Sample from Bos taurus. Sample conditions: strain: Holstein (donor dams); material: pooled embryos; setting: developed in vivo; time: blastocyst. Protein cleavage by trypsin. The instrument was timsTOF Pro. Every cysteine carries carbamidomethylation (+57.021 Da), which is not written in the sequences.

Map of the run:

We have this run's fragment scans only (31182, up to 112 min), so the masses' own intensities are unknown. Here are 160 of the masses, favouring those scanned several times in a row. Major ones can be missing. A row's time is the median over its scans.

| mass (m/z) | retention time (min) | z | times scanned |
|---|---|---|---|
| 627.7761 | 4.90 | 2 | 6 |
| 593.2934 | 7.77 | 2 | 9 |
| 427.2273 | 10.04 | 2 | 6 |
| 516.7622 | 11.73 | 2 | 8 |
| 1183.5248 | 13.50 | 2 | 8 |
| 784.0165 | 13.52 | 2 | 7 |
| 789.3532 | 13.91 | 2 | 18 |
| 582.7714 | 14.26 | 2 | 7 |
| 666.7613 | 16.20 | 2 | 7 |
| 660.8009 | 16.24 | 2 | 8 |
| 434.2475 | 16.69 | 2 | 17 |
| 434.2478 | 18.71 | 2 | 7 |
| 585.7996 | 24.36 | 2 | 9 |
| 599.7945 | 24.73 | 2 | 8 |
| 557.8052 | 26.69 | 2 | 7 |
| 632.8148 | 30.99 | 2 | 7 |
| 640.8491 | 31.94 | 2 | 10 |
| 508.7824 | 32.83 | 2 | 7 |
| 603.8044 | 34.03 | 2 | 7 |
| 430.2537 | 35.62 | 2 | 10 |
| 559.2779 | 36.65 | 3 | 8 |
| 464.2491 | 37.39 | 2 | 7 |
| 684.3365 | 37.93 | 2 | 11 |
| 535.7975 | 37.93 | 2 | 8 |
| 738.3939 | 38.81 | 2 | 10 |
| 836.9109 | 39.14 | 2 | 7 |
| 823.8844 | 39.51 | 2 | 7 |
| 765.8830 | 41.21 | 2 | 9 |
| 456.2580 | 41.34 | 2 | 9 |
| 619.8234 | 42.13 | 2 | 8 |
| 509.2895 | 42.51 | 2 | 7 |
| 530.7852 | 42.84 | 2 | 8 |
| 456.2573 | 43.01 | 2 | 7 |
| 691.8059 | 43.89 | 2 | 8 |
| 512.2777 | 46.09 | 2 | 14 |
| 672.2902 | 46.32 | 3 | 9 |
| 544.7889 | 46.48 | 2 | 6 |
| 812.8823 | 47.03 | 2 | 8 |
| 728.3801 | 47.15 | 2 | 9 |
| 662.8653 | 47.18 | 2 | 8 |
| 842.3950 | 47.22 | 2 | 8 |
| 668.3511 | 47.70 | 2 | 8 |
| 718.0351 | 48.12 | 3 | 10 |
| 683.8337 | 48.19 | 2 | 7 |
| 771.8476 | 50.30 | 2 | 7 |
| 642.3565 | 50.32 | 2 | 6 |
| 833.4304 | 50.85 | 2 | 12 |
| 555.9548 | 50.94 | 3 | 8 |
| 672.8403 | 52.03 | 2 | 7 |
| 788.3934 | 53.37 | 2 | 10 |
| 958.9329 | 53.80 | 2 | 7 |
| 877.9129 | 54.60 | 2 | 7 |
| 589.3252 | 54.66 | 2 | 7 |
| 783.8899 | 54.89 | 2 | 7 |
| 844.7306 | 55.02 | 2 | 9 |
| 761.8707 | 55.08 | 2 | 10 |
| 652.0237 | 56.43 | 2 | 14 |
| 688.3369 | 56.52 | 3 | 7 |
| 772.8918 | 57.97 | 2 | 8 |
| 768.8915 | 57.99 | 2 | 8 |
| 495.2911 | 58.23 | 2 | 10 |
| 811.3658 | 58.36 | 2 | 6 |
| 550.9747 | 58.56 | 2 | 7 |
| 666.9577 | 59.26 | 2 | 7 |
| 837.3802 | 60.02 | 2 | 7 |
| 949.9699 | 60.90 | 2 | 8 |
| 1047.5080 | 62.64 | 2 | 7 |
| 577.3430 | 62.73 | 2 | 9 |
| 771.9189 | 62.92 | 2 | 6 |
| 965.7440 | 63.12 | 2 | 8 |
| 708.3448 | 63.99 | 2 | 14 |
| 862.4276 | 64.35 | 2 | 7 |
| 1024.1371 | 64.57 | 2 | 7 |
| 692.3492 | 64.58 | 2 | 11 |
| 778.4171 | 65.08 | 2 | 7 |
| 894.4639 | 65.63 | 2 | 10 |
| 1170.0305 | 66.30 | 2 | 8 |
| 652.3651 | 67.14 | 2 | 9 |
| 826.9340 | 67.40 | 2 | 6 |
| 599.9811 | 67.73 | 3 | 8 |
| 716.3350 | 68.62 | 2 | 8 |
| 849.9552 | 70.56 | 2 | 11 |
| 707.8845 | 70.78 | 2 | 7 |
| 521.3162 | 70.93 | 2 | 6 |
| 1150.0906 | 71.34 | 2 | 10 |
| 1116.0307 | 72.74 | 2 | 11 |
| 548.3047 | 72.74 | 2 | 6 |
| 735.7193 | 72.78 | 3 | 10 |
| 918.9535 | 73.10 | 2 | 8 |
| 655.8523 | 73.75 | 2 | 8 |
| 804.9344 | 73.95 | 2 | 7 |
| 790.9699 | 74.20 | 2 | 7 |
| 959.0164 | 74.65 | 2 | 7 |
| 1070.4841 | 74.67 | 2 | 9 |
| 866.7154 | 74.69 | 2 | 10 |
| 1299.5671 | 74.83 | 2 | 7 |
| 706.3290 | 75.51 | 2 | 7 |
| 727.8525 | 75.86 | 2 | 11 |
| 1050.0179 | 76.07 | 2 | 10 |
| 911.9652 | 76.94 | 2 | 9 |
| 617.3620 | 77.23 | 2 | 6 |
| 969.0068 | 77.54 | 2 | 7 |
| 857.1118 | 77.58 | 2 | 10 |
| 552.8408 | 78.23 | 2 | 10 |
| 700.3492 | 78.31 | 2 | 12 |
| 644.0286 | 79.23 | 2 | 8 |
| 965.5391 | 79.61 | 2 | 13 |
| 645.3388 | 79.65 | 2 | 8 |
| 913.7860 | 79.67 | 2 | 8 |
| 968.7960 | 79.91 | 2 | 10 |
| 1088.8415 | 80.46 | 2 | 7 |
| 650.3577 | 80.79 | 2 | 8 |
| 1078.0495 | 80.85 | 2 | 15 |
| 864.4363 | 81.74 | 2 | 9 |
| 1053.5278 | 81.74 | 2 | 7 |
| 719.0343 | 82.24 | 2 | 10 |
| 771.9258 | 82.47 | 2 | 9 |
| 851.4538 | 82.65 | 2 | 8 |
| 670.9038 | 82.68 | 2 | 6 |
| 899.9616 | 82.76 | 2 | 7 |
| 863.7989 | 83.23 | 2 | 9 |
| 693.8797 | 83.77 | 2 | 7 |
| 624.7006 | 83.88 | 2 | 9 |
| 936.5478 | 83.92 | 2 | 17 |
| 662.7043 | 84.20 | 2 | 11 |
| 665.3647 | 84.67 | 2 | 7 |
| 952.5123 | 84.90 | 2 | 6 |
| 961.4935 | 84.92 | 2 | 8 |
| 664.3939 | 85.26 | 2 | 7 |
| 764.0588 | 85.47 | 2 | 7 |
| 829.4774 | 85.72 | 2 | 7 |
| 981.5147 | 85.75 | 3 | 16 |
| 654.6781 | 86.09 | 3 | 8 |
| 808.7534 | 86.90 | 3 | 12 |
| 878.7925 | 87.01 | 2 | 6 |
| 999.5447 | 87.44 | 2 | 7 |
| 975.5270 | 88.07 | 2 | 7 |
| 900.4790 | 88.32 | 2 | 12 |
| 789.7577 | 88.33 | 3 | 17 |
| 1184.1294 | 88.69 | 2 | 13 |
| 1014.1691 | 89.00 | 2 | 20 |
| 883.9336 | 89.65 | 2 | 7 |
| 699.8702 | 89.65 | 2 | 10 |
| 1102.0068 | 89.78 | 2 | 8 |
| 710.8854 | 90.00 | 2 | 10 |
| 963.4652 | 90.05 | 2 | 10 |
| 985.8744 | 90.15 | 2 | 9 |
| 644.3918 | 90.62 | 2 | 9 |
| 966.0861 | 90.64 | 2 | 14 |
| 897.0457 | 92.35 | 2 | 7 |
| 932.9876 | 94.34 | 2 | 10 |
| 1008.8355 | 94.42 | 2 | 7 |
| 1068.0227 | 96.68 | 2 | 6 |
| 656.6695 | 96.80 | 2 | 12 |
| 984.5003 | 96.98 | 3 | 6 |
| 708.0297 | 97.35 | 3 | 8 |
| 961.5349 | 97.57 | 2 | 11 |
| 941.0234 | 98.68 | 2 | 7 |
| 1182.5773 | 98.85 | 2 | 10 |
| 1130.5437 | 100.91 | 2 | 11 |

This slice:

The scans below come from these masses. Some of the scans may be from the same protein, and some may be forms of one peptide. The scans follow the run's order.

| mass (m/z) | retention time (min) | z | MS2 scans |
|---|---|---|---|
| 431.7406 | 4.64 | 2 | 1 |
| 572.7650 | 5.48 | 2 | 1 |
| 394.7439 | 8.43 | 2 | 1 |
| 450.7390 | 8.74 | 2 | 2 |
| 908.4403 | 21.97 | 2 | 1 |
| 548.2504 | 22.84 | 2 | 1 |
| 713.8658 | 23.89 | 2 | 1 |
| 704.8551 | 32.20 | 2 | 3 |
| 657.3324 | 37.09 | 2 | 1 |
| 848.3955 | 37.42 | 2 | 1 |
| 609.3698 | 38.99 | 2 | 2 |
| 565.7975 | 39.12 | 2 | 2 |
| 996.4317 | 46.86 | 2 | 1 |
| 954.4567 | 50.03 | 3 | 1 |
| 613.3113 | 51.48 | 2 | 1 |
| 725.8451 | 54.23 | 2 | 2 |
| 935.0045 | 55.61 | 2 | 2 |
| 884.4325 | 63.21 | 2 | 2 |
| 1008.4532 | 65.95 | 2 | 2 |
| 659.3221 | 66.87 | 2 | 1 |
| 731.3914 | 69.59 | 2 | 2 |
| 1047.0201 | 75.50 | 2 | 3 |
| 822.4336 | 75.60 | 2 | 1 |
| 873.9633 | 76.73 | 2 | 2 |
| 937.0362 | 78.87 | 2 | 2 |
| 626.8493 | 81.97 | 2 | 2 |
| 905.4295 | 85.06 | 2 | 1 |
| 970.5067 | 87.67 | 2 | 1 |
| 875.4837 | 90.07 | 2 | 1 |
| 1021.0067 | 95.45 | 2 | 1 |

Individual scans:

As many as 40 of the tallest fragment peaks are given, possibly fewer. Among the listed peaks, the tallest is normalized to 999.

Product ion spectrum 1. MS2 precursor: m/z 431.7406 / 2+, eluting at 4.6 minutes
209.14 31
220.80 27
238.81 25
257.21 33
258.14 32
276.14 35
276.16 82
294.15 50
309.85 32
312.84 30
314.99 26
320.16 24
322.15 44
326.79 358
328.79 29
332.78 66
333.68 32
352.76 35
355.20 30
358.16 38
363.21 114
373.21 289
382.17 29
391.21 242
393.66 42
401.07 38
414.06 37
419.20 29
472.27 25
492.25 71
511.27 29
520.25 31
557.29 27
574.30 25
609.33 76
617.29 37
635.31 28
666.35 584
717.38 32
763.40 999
Sequences that fit: {"VPGVHPEK": 0.99}
Matched peaks: 763.40 (y7), 666.35 (y6), 373.21 (y3), 391.21 (PGVH internal), 276.16 (y2), 609.33 (y5), 492.25 (y4-H2O), 294.15 (GVH internal), 333.68 (y6++), 258.14 (y2-H2O), 355.20 (y3-H2O), 472.27 (b5-H2O)

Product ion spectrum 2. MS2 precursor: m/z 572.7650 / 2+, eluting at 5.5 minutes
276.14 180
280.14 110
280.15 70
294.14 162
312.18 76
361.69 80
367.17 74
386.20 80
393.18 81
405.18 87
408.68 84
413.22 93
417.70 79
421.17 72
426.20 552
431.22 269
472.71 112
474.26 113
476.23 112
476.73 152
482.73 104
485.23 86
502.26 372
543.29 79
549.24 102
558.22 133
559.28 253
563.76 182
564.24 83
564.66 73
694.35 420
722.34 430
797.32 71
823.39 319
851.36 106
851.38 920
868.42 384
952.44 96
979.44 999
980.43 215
Sequences that fit: {"RHHAGYEQF": 0.99}
Matched peaks: 979.44 (b8), 851.38 (b7), 426.20 (b7++), 722.34 (b6), 694.35 (a6), 502.26 (b4), 823.39 (a7), 431.22 (b3), 559.28 (b5), 563.76 (p-H2O++), 294.14 (y2), 474.26 (a4), 280.14 (b5++), 851.36 (y7), 413.22 (b3-H2O), 405.18 (y3-H2O), 485.23 (b4-NH3), 564.24 (p-NH3++)

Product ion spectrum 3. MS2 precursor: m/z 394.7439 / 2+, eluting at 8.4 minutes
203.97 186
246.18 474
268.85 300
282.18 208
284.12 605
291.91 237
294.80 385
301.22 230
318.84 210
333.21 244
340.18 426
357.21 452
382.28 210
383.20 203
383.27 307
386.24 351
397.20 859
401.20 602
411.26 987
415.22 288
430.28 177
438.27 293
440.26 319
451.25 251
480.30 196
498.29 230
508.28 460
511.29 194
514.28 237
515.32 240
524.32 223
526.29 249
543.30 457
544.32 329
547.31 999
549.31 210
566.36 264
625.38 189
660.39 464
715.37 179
Sequences that fit: {"KLDVSVK": 0.98}
Matched peaks: 547.31 (y5), 401.20 (DVSV internal), 246.18 (y2), 660.39 (y6), 357.21 (b3), 340.18 (b3-NH3), 438.27 (b4-H2O), 333.21 (y3)

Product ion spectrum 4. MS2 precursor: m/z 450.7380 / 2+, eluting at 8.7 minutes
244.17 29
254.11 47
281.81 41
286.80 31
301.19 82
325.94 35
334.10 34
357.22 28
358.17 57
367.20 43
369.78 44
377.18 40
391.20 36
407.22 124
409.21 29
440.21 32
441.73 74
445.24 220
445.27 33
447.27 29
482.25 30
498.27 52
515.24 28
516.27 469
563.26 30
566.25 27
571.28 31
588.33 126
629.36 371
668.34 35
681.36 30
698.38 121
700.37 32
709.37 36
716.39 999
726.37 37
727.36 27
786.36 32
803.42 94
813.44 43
Sequences that fit: {"SPSLAGSGPK": 0.99}
Matched peaks: 716.39 (y8), 516.27 (y6), 629.36 (y7), 445.24 (y5), 407.22 (y9++), 698.38 (y8-H2O), 301.19 (y3), 441.73 (p-H2O++), 498.27 (y6-H2O), 254.11 (b3-H2O), 367.20 (b4-H2O), 813.44 (y9)

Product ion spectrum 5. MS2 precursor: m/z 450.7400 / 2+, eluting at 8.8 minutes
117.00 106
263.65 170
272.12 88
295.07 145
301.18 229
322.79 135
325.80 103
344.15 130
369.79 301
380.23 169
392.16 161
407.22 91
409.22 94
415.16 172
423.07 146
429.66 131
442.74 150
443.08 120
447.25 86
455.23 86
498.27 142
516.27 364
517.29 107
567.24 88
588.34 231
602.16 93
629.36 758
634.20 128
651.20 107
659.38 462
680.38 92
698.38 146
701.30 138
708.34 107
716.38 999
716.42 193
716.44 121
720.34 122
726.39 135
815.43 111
Same precursor as scan 4 and at about the same time. Shared peaks include that scan's y3, y6, y7, y8 and y9++.
Sequences that fit: {"SPSLAGSGPK": 0.99}
Matched peaks: 716.38 (y8), 629.36 (y7), 516.27 (y6), 301.18 (y3), 698.38 (y8-H2O), 498.27 (y6-H2O), 407.22 (y9++), 272.12 (b3)

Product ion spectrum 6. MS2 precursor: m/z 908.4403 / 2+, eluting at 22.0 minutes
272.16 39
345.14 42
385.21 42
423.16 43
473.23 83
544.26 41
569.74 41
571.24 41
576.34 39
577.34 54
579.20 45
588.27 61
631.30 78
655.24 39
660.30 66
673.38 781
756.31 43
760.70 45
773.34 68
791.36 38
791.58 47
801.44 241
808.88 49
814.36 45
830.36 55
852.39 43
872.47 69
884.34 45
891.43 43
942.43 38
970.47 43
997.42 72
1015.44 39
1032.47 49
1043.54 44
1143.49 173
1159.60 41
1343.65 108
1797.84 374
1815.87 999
Sequences that fit: {"LSSNADANGNAQPSSLAAK": 0.90}
Matched peaks: 1815.87 (p), 673.38 (y7), 801.44 (y8), 1143.49 (b12), 1343.65 (y14), 473.23 (b5), 997.42 (b11-H2O), 872.47 (y9), 773.34 (b8), 588.27 (b6), 830.36 (b9), 1043.54 (y11), 756.31 (b8-NH3), 385.21 (PSSL internal), 571.24 (b6-NH3), 576.34 (y6), 272.16 (y3-NH3), 1015.44 (b11)

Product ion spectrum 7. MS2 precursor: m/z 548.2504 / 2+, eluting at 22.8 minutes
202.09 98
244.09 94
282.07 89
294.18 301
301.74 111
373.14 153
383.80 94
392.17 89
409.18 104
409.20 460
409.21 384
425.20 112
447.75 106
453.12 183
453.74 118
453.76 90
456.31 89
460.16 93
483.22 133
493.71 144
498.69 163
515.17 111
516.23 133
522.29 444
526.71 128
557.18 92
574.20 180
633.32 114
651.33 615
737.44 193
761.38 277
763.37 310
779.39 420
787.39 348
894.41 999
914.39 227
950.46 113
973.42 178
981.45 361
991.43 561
Sequences that fit: {"NSDQEIDFK": 0.99}
Matched peaks: 894.41 (y7), 651.33 (y5), 409.20 (y3), 522.29 (y4), 779.39 (y6), 981.45 (y8), 294.18 (y2), 761.38 (y6-H2O), 574.20 (b5), 373.14 (DQE internal), 633.32 (y5-H2O), 202.09 (b2), 460.16 (SDQE internal), 557.18 (b5-NH3), 392.17 (y3-NH3)

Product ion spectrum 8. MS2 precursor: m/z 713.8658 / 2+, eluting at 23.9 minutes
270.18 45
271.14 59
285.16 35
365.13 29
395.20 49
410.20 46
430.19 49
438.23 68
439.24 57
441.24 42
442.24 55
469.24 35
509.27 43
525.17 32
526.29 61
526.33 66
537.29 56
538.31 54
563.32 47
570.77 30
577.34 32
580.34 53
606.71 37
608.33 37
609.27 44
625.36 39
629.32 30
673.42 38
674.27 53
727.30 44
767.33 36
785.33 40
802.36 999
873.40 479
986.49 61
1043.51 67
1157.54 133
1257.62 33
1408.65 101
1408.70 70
Sequences that fit: {"AVVNGLAPGSNGQDK": 0.90}
Matched peaks: 802.36 (y8), 873.40 (y9), 1157.54 (y12), 1043.51 (y11), 986.49 (y10), 537.29 (b6-NH3), 430.19 (y4-NH3), 270.18 (b3), 441.24 (b5), 785.33 (y8-NH3), 625.36 (b7), 608.33 (b7-NH3), 285.16 (NGL internal), 570.77 (y12-NH3++)

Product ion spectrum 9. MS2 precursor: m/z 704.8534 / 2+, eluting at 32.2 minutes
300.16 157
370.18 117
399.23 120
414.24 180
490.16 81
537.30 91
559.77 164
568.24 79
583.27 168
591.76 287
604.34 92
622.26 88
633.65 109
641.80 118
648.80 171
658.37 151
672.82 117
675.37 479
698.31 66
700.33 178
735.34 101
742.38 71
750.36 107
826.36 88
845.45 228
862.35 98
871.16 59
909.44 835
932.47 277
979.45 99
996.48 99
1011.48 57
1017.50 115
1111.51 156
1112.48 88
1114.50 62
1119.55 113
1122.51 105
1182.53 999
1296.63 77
Sequences that fit: {"LLADSSM[+15.9949]ATSLQR": 0.99}
Matched peaks: 1182.53 (y11), 909.44 (y8), 675.37 (y6), 591.76 (y11++), 932.47 (y9-CH4SO), 845.45 (y8-CH4SO), 583.27 (y11-NH3++), 559.77 (y11-CH4SO++), 300.16 (LAD internal), 1111.51 (y10), 399.23 (y3-NH3), 979.45 (y9-NH3), 996.48 (y9), 604.34 (y5)

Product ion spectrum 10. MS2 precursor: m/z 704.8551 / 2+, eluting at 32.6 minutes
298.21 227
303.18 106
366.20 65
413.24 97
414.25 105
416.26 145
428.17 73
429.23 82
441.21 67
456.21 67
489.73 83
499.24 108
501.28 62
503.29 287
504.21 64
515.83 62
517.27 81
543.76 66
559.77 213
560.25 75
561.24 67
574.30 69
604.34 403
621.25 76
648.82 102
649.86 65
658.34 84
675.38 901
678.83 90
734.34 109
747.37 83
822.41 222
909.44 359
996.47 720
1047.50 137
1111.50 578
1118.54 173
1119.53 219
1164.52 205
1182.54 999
The same precursor as scan 9 and at about the same time. The peaks in common include scan 9's y5, y6, y8, y9, y10 and y11.
Sequences that fit: {"LLADSSM[+15.9949]ATSLQR": 0.99}
Matched peaks: 1182.54 (y11), 675.38 (y6), 996.47 (y9), 1111.50 (y10), 604.34 (y5), 909.44 (y8), 503.29 (y4), 298.21 (b3), 822.41 (y7), 1164.52 (y11-H2O), 1118.54 (y11-CH4SO), 416.26 (y3), 1047.50 (y10-CH4SO), 734.34 (b7), 303.18 (y2), 413.24 (b4), 658.34 (y6-NH3), 489.73 (y9-H2O++)

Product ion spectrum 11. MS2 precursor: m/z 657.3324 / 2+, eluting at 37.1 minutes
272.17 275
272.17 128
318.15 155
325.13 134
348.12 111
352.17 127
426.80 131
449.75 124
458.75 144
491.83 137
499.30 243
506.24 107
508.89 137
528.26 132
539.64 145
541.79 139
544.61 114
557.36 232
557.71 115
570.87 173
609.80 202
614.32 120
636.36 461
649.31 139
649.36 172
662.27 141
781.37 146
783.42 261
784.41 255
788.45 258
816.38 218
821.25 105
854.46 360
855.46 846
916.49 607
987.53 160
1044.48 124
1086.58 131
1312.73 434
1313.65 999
Sequences that fit: {"SGSDIAFHLNPR": 0.99}
Matched peaks: 636.36 (y5), 854.46 (y7), 783.42 (y6), 499.30 (y4), 541.79 (y9++), 272.17 (y2)

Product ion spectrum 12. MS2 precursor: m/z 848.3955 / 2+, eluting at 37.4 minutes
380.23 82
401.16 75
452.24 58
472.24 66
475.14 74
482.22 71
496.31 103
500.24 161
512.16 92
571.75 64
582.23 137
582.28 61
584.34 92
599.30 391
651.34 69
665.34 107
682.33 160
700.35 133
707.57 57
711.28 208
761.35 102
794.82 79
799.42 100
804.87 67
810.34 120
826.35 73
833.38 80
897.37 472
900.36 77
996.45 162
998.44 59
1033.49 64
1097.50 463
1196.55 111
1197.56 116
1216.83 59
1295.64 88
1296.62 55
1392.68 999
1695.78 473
Sequences that fit: {"SSEPVVTVSVECQM[+15.9949]K": 0.99}
Matched peaks: 1392.68 (y12), 1695.78 (p), 897.37 (y7), 1097.50 (y9), 599.30 (b6), 711.28 (y5), 996.45 (y8), 500.24 (b5), 682.33 (b7-H2O), 582.23 (y4), 700.35 (b7), 810.34 (y6), 1197.56 (y10 isotope), 1196.55 (y10), 496.31 (PVVTV internal), 761.35 (y13++), 799.42 (b8), 1295.64 (y11), 833.38 (y7-CH4SO), 401.16 (b4), 482.22 (b5-H2O), 804.87 (y14++), 472.24 (a5), 1033.49 (y9-CH4SO)

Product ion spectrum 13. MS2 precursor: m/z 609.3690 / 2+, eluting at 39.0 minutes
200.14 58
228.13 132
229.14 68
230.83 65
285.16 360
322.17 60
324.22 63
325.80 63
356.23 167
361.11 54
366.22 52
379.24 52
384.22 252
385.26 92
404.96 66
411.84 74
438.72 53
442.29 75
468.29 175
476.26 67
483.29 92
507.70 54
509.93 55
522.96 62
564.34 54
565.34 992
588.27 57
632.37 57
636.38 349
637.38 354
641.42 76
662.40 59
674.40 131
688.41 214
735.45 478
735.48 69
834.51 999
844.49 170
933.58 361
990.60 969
Sequences that fit: {"NLGVVVAPHALK": 0.99}
Matched peaks: 834.51 (y8), 565.34 (y5), 990.60 (y10), 735.45 (y7), 933.58 (y9), 285.16 (b3), 636.38 (y6), 384.22 (b4), 468.29 (y4), 356.23 (a4), 228.13 (b2), 483.29 (b5), 200.14 (a2), 564.34 (b6-H2O), 366.22 (b4-H2O)

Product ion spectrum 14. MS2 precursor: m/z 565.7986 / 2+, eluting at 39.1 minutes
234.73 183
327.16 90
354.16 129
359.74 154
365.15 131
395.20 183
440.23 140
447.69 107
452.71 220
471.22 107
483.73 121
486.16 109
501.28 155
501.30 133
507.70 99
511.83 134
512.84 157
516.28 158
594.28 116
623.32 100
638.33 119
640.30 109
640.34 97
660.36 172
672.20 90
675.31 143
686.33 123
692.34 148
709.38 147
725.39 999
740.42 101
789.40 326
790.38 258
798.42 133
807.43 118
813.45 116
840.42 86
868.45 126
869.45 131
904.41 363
Sequences that fit: {"LLDPQEM[+15.9949]LR": 0.90}
Matched peaks: 725.39 (y6-CH4SO), 904.41 (y7), 452.71 (y7++), 395.20 (y6++), 692.34 (y5), 675.31 (y5-NH3)

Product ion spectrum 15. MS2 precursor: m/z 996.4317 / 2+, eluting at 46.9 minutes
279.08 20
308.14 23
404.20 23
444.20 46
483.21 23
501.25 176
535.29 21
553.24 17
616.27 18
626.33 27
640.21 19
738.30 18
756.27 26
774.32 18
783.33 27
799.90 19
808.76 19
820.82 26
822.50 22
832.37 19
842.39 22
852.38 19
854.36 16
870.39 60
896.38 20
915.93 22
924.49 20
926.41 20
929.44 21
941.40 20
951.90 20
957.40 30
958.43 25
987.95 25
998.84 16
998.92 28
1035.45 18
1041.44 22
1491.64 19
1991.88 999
Sequences that fit: {"TVENGSDALM[+15.9949]NLDDPPCK": 0.90}
Matched peaks: 501.25 (y4), 870.39 (b9-NH3), 444.20 (b4), 958.43 (y8), 483.21 (b5-H2O), 404.20 (y3), 896.38 (y16++), 941.40 (y8-NH3), 1491.64 (b14), 774.32 (b8), 616.27 (y5), 553.24 (y9++)

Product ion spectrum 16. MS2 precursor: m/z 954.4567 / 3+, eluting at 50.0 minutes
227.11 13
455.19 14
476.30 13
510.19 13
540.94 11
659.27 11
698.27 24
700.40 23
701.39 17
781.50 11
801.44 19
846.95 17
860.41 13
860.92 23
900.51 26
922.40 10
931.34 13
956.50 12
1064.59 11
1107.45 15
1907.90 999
Sequences that fit: not identified

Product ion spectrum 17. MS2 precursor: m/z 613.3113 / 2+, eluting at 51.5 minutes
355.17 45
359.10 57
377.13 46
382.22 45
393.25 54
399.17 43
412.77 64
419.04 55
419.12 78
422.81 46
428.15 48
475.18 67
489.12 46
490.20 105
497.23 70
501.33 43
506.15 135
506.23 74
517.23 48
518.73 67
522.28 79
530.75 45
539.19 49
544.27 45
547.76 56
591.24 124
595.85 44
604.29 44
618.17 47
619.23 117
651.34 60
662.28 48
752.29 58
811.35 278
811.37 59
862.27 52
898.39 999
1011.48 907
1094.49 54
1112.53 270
Sequences that fit: {"LTLSCEEFVK": 0.99}
Matched peaks: 898.39 (y7), 1011.48 (y8), 1112.53 (y9), 506.15 (SCEE internal), 490.20 (LSCE internal), 497.23 (y8-H2O++), 651.34 (y5), 811.37 (y6), 547.76 (y9-H2O++), 393.25 (y3), 604.29 (p-H2O++)

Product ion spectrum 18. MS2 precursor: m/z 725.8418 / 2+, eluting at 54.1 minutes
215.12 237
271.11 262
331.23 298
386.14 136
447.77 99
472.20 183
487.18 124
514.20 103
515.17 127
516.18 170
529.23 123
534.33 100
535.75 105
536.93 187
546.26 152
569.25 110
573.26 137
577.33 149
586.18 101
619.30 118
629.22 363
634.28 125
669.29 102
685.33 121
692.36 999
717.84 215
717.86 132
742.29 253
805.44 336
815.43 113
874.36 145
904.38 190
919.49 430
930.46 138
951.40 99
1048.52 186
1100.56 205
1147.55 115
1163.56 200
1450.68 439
Sequences that fit: {"WTDENIDM[+15.9949]VALK": 0.99}
Matched peaks: 692.36 (y6), 1450.68 (p), 919.49 (y8), 629.22 (b5-NH3), 805.44 (y7), 331.23 (y3), 742.29 (b6-NH3), 1163.56 (y10), 1048.52 (y9), 472.20 (DENI internal), 577.33 (y5), 874.36 (b7), 514.20 (b4-H2O)

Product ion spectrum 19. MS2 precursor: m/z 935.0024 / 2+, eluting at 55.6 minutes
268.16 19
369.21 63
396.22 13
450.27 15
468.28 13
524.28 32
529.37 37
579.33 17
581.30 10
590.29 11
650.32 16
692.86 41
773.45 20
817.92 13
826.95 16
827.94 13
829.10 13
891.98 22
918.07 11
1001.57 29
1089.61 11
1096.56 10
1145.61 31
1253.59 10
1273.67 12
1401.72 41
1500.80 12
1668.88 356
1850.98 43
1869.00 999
Sequences that fit: {"SLPAVQQGSLDEDLIRK": 0.99}
Matched peaks: 1869.00 (p), 1668.88 (y15), 369.21 (b4), 1401.72 (y12), 692.86 (y12-NH3++), 529.37 (y4), 524.28 (PAVQQ internal), 1145.61 (y10), 1001.57 (y8), 773.45 (y6), 268.16 (PAV internal), 450.27 (b5-H2O), 468.28 (b5), 1500.80 (y13), 1273.67 (y11), 1096.56 (b11), 581.30 (PAVQQG internal)

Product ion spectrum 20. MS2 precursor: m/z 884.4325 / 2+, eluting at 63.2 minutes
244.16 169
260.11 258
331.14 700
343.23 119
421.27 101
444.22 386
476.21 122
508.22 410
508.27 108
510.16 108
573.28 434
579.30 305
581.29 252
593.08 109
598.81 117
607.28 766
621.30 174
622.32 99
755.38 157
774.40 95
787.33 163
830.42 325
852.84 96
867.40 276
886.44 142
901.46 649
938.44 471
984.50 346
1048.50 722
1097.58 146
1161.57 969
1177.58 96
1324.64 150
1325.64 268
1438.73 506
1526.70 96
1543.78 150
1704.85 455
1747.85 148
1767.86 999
Sequences that fit: {"VCALYIM[+15.9949]AGTVDDVPK": 0.99}
Matched peaks: 1767.86 (p), 1161.57 (y11), 607.28 (b5), 1048.50 (y10), 331.14 (b3), 901.46 (y9), 938.44 (b8), 573.28 (y5), 508.22 (CALY internal), 444.22 (b4), 984.50 (y10-CH4SO), 830.42 (y8), 867.40 (b7), 260.11 (b2), 581.29 (y11++), 244.16 (y2), 755.38 (y7-H2O), 1324.64 (y12), 343.23 (y3), 1177.58 (b11-H2O)

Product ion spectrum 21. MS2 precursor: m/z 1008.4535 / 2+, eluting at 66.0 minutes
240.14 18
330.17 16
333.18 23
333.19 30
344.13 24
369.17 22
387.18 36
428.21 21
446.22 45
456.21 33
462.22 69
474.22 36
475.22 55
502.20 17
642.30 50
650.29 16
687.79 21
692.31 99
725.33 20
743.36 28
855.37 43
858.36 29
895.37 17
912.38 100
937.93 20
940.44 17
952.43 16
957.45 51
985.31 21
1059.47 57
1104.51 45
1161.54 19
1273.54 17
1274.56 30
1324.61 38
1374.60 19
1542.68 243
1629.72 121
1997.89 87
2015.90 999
Sequences that fit: {"GSLESPATDVFGYTEEGEK": 0.99}
Matched peaks: 2015.90 (p), 1542.68 (y14), 1629.72 (y15), 912.38 (y8), 692.31 (y6), 462.22 (y4), 1059.47 (y9), 957.45 (b10), 642.30 (b7), 1104.51 (b11), 855.37 (y7), 1324.61 (b13), 474.22 (b5), 387.18 (b4), 456.21 (b5-H2O), 858.36 (b9), 743.36 (b8), 333.18 (y3), 369.17 (b4-H2O), 687.79 (y12++), 1161.54 (b12), 1374.60 (y12), 240.14 (b3-H2O), 895.37 (y8-NH3), 1273.54 (y11)

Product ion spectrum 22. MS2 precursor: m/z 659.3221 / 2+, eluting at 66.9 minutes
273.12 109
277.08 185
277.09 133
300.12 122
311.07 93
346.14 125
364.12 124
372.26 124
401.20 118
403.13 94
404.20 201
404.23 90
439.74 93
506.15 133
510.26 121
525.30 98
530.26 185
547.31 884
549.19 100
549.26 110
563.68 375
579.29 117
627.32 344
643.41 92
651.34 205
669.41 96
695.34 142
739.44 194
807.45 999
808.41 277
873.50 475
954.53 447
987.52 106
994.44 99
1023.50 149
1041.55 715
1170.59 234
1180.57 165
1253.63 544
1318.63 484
Sequences that fit: {"M[+15.9949]ESFFLGETLK": 0.70, "M[+15.9949]ESFFLAETVK": 0.30}
More than one sequence is compatible with the scan.
Matched peaks, assuming the first: 807.45 (y7), 547.31 (y5), 1041.55 (y9), 954.53 (y8), 627.32 (p-CH4SO++), 1170.59 (y10), 277.09 (b2), 364.12 (b3), 300.12 (b3-CH4SO), 994.44 (b9-CH4SO), 404.23 (y7++)

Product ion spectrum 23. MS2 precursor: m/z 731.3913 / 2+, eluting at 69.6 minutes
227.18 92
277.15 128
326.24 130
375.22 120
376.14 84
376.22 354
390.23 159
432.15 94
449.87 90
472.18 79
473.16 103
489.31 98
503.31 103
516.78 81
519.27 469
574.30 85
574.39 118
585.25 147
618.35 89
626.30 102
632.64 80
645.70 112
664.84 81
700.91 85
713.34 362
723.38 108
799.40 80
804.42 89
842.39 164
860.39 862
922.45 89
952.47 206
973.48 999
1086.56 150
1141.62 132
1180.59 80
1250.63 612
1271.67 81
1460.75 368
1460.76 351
Sequences that fit: {"VLYLLEPDSGDIK": 0.90}
Matched peaks: 973.48 (y9), 860.39 (y8), 519.27 (y5), 713.34 (y7-H2O), 376.22 (b3), 842.39 (y8-H2O), 390.23 (LYL internal), 1086.56 (y10), 277.15 (LY internal), 375.22 (y3), 503.31 (LYLL internal)

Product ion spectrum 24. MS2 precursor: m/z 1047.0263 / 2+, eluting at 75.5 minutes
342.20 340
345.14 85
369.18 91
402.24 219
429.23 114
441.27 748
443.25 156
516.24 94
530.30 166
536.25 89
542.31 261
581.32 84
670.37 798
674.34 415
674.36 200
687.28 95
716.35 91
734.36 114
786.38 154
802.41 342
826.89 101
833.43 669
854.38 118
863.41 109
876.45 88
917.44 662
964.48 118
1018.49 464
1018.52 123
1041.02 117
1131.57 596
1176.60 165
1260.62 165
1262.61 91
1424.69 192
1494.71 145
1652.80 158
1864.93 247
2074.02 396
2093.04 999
Sequences that fit: {"DLLVTGAYEITDQSGGAGGLR": 0.99}
Matched peaks: 2093.04 (p), 670.37 (b7), 441.27 (b4), 833.43 (b8), 917.44 (y10), 1131.57 (y12), 1018.49 (y11), 802.41 (y9), 342.20 (b3), 542.31 (b5), 1864.93 (y19), 402.24 (y4), 674.36 (y8), 530.30 (y6), 1176.60 (b11), 1260.62 (y13), 1652.80 (y17), 1494.71 (y15), 826.89 (y17++), 345.14 (TDQ internal), 581.32 (b6-H2O)

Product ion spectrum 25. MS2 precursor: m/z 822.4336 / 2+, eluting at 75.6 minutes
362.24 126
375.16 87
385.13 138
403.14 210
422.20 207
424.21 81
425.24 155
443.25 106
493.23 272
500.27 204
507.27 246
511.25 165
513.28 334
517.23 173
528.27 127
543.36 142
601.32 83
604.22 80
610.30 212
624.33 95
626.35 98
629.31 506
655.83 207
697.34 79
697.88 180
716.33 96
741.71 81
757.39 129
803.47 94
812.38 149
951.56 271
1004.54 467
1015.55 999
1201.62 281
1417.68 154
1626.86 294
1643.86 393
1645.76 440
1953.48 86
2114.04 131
Sequences that fit: {"LLDTGEPDLM[+15.9949]LAALR": 0.90}
Matched peaks: 1015.55 (y9), 629.31 (b6), 1643.86 (p), 1201.62 (y11), 951.56 (y9-CH4SO), 403.14 (DTGE internal), 500.27 (b5), 425.24 (b4-H2O), 1417.68 (y13), 543.36 (y5), 757.39 (y14-NH3++), 443.25 (b4), 803.47 (y7), 601.32 (y11++)

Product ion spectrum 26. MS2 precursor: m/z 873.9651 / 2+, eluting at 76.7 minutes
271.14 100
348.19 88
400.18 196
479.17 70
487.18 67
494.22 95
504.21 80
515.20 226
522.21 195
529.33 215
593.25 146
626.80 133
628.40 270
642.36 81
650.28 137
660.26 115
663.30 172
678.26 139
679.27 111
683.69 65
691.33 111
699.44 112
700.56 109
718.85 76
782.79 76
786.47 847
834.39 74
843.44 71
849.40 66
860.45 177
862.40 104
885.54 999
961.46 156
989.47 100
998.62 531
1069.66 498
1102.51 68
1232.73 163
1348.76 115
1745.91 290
Sequences that fit: {"AQAEDYALVSAVATLPK": 0.99}
Matched peaks: 885.54 (y9), 786.47 (y8), 998.62 (y10), 1069.66 (y11), 628.40 (y6), 515.20 (b5), 529.33 (y5), 400.18 (b4), 1232.73 (y12), 961.46 (b9), 678.26 (b6), 650.28 (a6), 660.26 (b6-H2O), 699.44 (y7), 862.40 (b8), 271.14 (b3), 834.39 (a8), 479.17 (AEDY internal), 1102.51 (b11-NH3)

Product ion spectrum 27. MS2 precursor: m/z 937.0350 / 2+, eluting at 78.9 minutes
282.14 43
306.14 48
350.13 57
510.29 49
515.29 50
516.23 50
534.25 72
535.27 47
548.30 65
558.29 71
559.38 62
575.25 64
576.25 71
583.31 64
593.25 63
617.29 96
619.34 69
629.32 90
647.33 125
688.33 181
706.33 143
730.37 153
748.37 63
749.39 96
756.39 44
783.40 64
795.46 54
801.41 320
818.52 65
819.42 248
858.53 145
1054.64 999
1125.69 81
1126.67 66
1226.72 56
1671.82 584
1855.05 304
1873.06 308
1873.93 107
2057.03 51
Sequences that fit: {"ILDSFATAPVPTTTVVLK": 0.90}
Matched peaks: 1054.64 (y10), 801.41 (b8-H2O), 1873.06 (p), 819.42 (b8), 730.37 (b7-H2O), 858.53 (y8), 647.33 (b6), 629.32 (b6-H2O), 1125.69 (y11), 558.29 (b5-H2O), 619.34 (a6), 748.37 (b7), 559.38 (y5), 350.13 (DSF internal), 1226.72 (y12), 306.14 (SFA internal)

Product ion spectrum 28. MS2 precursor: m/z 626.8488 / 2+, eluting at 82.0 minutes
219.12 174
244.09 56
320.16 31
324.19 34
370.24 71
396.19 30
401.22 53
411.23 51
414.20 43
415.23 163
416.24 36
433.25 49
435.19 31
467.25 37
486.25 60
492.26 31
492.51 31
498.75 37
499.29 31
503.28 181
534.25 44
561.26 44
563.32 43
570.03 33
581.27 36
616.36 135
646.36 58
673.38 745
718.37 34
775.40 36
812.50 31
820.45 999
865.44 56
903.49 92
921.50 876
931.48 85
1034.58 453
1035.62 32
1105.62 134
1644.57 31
Sequences that fit: {"FALTFGLDQLK": 0.70, "FALTFGLDQIK": 0.30}
The I/L forms fit the peaks equally well.
Matched peaks, assuming the first: 820.45 (y7), 921.50 (y8), 673.38 (y6), 1034.58 (y9), 503.28 (y4), 415.23 (b4-H2O), 616.36 (y5), 1105.62 (y10), 903.49 (y8-H2O), 370.24 (y3-H2O), 486.25 (y4-NH3), 865.44 (b8), 414.20 (GLDQ internal)

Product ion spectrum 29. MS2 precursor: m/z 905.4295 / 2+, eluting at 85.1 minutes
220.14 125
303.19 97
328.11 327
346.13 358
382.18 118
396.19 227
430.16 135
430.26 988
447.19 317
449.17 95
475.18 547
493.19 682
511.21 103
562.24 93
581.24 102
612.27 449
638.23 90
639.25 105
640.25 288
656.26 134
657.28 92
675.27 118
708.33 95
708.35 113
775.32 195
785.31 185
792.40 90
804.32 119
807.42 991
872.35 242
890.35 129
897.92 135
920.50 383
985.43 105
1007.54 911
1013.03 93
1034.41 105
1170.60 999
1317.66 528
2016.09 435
Sequences that fit: {"EDTFFYSLVYDPSVK": 0.99}
Matched peaks: 1170.60 (y10), 807.42 (y7), 430.26 (y4), 1007.54 (y9), 493.19 (b4), 475.18 (b4-H2O), 1317.66 (y11), 612.27 (a5), 920.50 (y8), 346.13 (b3), 328.11 (b3-H2O), 640.25 (b5), 872.35 (b7-H2O), 396.19 (TFF internal), 785.31 (b6-H2O), 890.35 (b7), 708.35 (y6), 985.43 (b8-H2O), 511.21 (DTFF internal)

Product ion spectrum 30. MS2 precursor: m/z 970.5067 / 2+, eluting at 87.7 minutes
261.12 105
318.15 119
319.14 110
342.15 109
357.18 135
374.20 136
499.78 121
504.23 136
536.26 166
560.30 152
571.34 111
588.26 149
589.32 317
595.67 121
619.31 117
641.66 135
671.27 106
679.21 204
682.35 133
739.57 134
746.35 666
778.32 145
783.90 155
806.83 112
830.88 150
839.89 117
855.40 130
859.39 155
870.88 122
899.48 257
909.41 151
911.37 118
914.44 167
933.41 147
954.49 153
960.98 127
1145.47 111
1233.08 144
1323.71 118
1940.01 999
Sequences that fit: {"LM[+15.9949]LGWEPVVPLEEGLNK": 0.90}
Matched peaks: 1940.01 (p), 746.35 (b6), 589.32 (y11-NH3++), 899.48 (y8), 783.90 (y14++), 560.30 (y5), 374.20 (b3), 504.23 (M[+15.9949]LGW internal), 682.35 (b6-CH4SO), 499.78 (y9++), 318.15 (M[+15.9949]LG internal), 1323.71 (y12), 261.12 (b2)

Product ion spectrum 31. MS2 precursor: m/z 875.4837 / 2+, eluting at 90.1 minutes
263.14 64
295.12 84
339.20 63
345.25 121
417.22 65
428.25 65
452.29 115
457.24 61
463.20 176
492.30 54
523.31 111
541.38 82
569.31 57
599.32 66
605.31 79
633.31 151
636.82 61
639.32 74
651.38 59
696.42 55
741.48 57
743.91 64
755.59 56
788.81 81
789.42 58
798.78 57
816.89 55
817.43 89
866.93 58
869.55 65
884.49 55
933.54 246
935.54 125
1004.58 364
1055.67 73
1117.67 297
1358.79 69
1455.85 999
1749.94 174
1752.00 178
Sequences that fit: {"FM[+15.9949]PAGLIAGASLLM[+15.9949]VVK": 0.90}
Matched peaks: 1455.85 (y15), 1004.58 (y10), 1117.67 (y11), 933.54 (y9), 463.20 (b4), 633.31 (b6), 345.25 (y3), 452.29 (PAGLI internal), 817.43 (b8), 295.12 (b2), 605.31 (a6), 1358.79 (y14), 869.55 (y9-CH4SO), 339.20 (PAGL internal), 741.48 (y7-CH4SO)

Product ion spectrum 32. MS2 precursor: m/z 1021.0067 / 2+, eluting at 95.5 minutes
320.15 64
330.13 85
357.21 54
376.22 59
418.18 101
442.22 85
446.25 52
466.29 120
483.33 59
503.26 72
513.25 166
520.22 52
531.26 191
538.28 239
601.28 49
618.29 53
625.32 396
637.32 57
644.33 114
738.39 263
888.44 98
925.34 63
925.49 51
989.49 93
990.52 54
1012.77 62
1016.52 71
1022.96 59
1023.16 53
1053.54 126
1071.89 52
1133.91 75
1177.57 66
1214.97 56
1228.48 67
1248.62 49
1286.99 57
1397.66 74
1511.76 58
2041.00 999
Sequences that fit: {"CSVALLNETESVLSYLDK": 0.90}
Matched peaks: 2041.00 (p), 625.32 (y5), 738.39 (y6), 538.28 (y4), 531.26 (b5), 513.25 (b5-H2O), 1053.54 (y9), 644.33 (b6), 418.18 (b4), 1397.66 (y12), 503.26 (a5), 357.21 (y3-H2O)

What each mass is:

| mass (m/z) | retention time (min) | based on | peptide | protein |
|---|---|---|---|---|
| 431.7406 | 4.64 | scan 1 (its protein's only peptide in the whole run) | VPGVHPEK | SLC2A5 (rests on one peptide) |
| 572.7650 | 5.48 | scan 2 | RHHAGYEQF | LAMP2 |
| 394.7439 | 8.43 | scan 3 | KLDVSVK | ESYT1 |
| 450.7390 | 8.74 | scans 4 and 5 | SPSLAGSGPK | SLC7A4 |
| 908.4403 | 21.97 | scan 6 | LSSNADANGNAQPSSLAAK | SORBS1 |
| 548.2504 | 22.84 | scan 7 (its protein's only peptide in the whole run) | NSDQEIDFK | S100A5 (rests on one peptide) |
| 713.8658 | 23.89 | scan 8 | AVVNGLAPGSNGQDK | SORBS1 |
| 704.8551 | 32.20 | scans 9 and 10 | LLADSSM[+15.9949]ATSLQR | SLC7A4 |
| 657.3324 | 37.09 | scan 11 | SGSDIAFHLNPR | LGALS9 |
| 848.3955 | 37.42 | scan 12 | SSEPVVTVSVECQM[+15.9949]K | SON |
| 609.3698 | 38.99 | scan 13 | NLGVVVAPHALK | MRPL9 |
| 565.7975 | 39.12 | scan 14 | LLDPQEM[+15.9949]LR | FDXR |
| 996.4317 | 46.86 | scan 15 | TVENGSDALM[+15.9949]NLDDPPCK | DAB2 |
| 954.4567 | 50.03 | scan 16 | unlabelled | - |
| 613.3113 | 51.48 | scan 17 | LTLSCEEFVK | ETHE1 |
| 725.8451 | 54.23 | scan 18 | WTDENIDM[+15.9949]VALK | DYNC1H1 |
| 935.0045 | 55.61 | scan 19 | SLPAVQQGSLDEDLIRK | UBA1 |
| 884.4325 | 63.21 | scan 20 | VCALYIM[+15.9949]AGTVDDVPK | MLEC |
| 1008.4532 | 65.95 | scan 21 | GSLESPATDVFGYTEEGEK | PSMD12 |
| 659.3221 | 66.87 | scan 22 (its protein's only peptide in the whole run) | M[+15.9949]ESFFLGETLK (uncertain) | MAN1B1, if the peptide is right (rests on one peptide) |
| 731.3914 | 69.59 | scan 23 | VLYLLEPDSGDIK | UTP20 |
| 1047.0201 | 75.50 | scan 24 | DLLVTGAYEITDQSGGAGGLR | TMED10 |
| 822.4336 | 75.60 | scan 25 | LLDTGEPDLM[+15.9949]LAALR | UNC45A |
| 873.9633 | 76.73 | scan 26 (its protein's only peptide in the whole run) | AQAEDYALVSAVATLPK | MARS2 (rests on one peptide) |
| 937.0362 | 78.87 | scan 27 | ILDSFATAPVPTTTVVLK | SON |
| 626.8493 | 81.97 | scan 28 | FALTFGLDQLK (I or L uncertain) | STAG2 |
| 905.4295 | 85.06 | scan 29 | EDTFFYSLVYDPSVK | MTA3 |
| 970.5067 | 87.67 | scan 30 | LM[+15.9949]LGWEPVVPLEEGLNK | UXS1 |
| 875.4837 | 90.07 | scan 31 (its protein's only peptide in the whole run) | FM[+15.9949]PAGLIAGASLLM[+15.9949]VVK | TMEM14C (rests on one peptide) |
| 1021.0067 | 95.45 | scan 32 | CSVALLNETESVLSYLDK | MTA3 |

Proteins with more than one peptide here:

- Scans 4, 5, 9 and 10: 2 peptides of Solute carrier family 7 member 4 (SLC7A4, E1BCI3). These scans cover residues 49-61 and 448-457 of its 655 residues.
- Scans 6 and 8: 2 peptides of Sorbin and SH3 domain containing 1 (SORBS1, A0A3Q1LRD5). These scans cover residues 12-26 and 74-92 of its 1613 residues.
- Scans 12 and 27: 2 peptides of Protein SON (SON, F1MYN8). These scans cover residues 239-271 of its 2422 residues.
- Scans 29 and 32: 2 peptides of Metastasis-associated protein MTA3 (MTA3, A6QL72). These scans cover residues 109-141 of its 590 residues.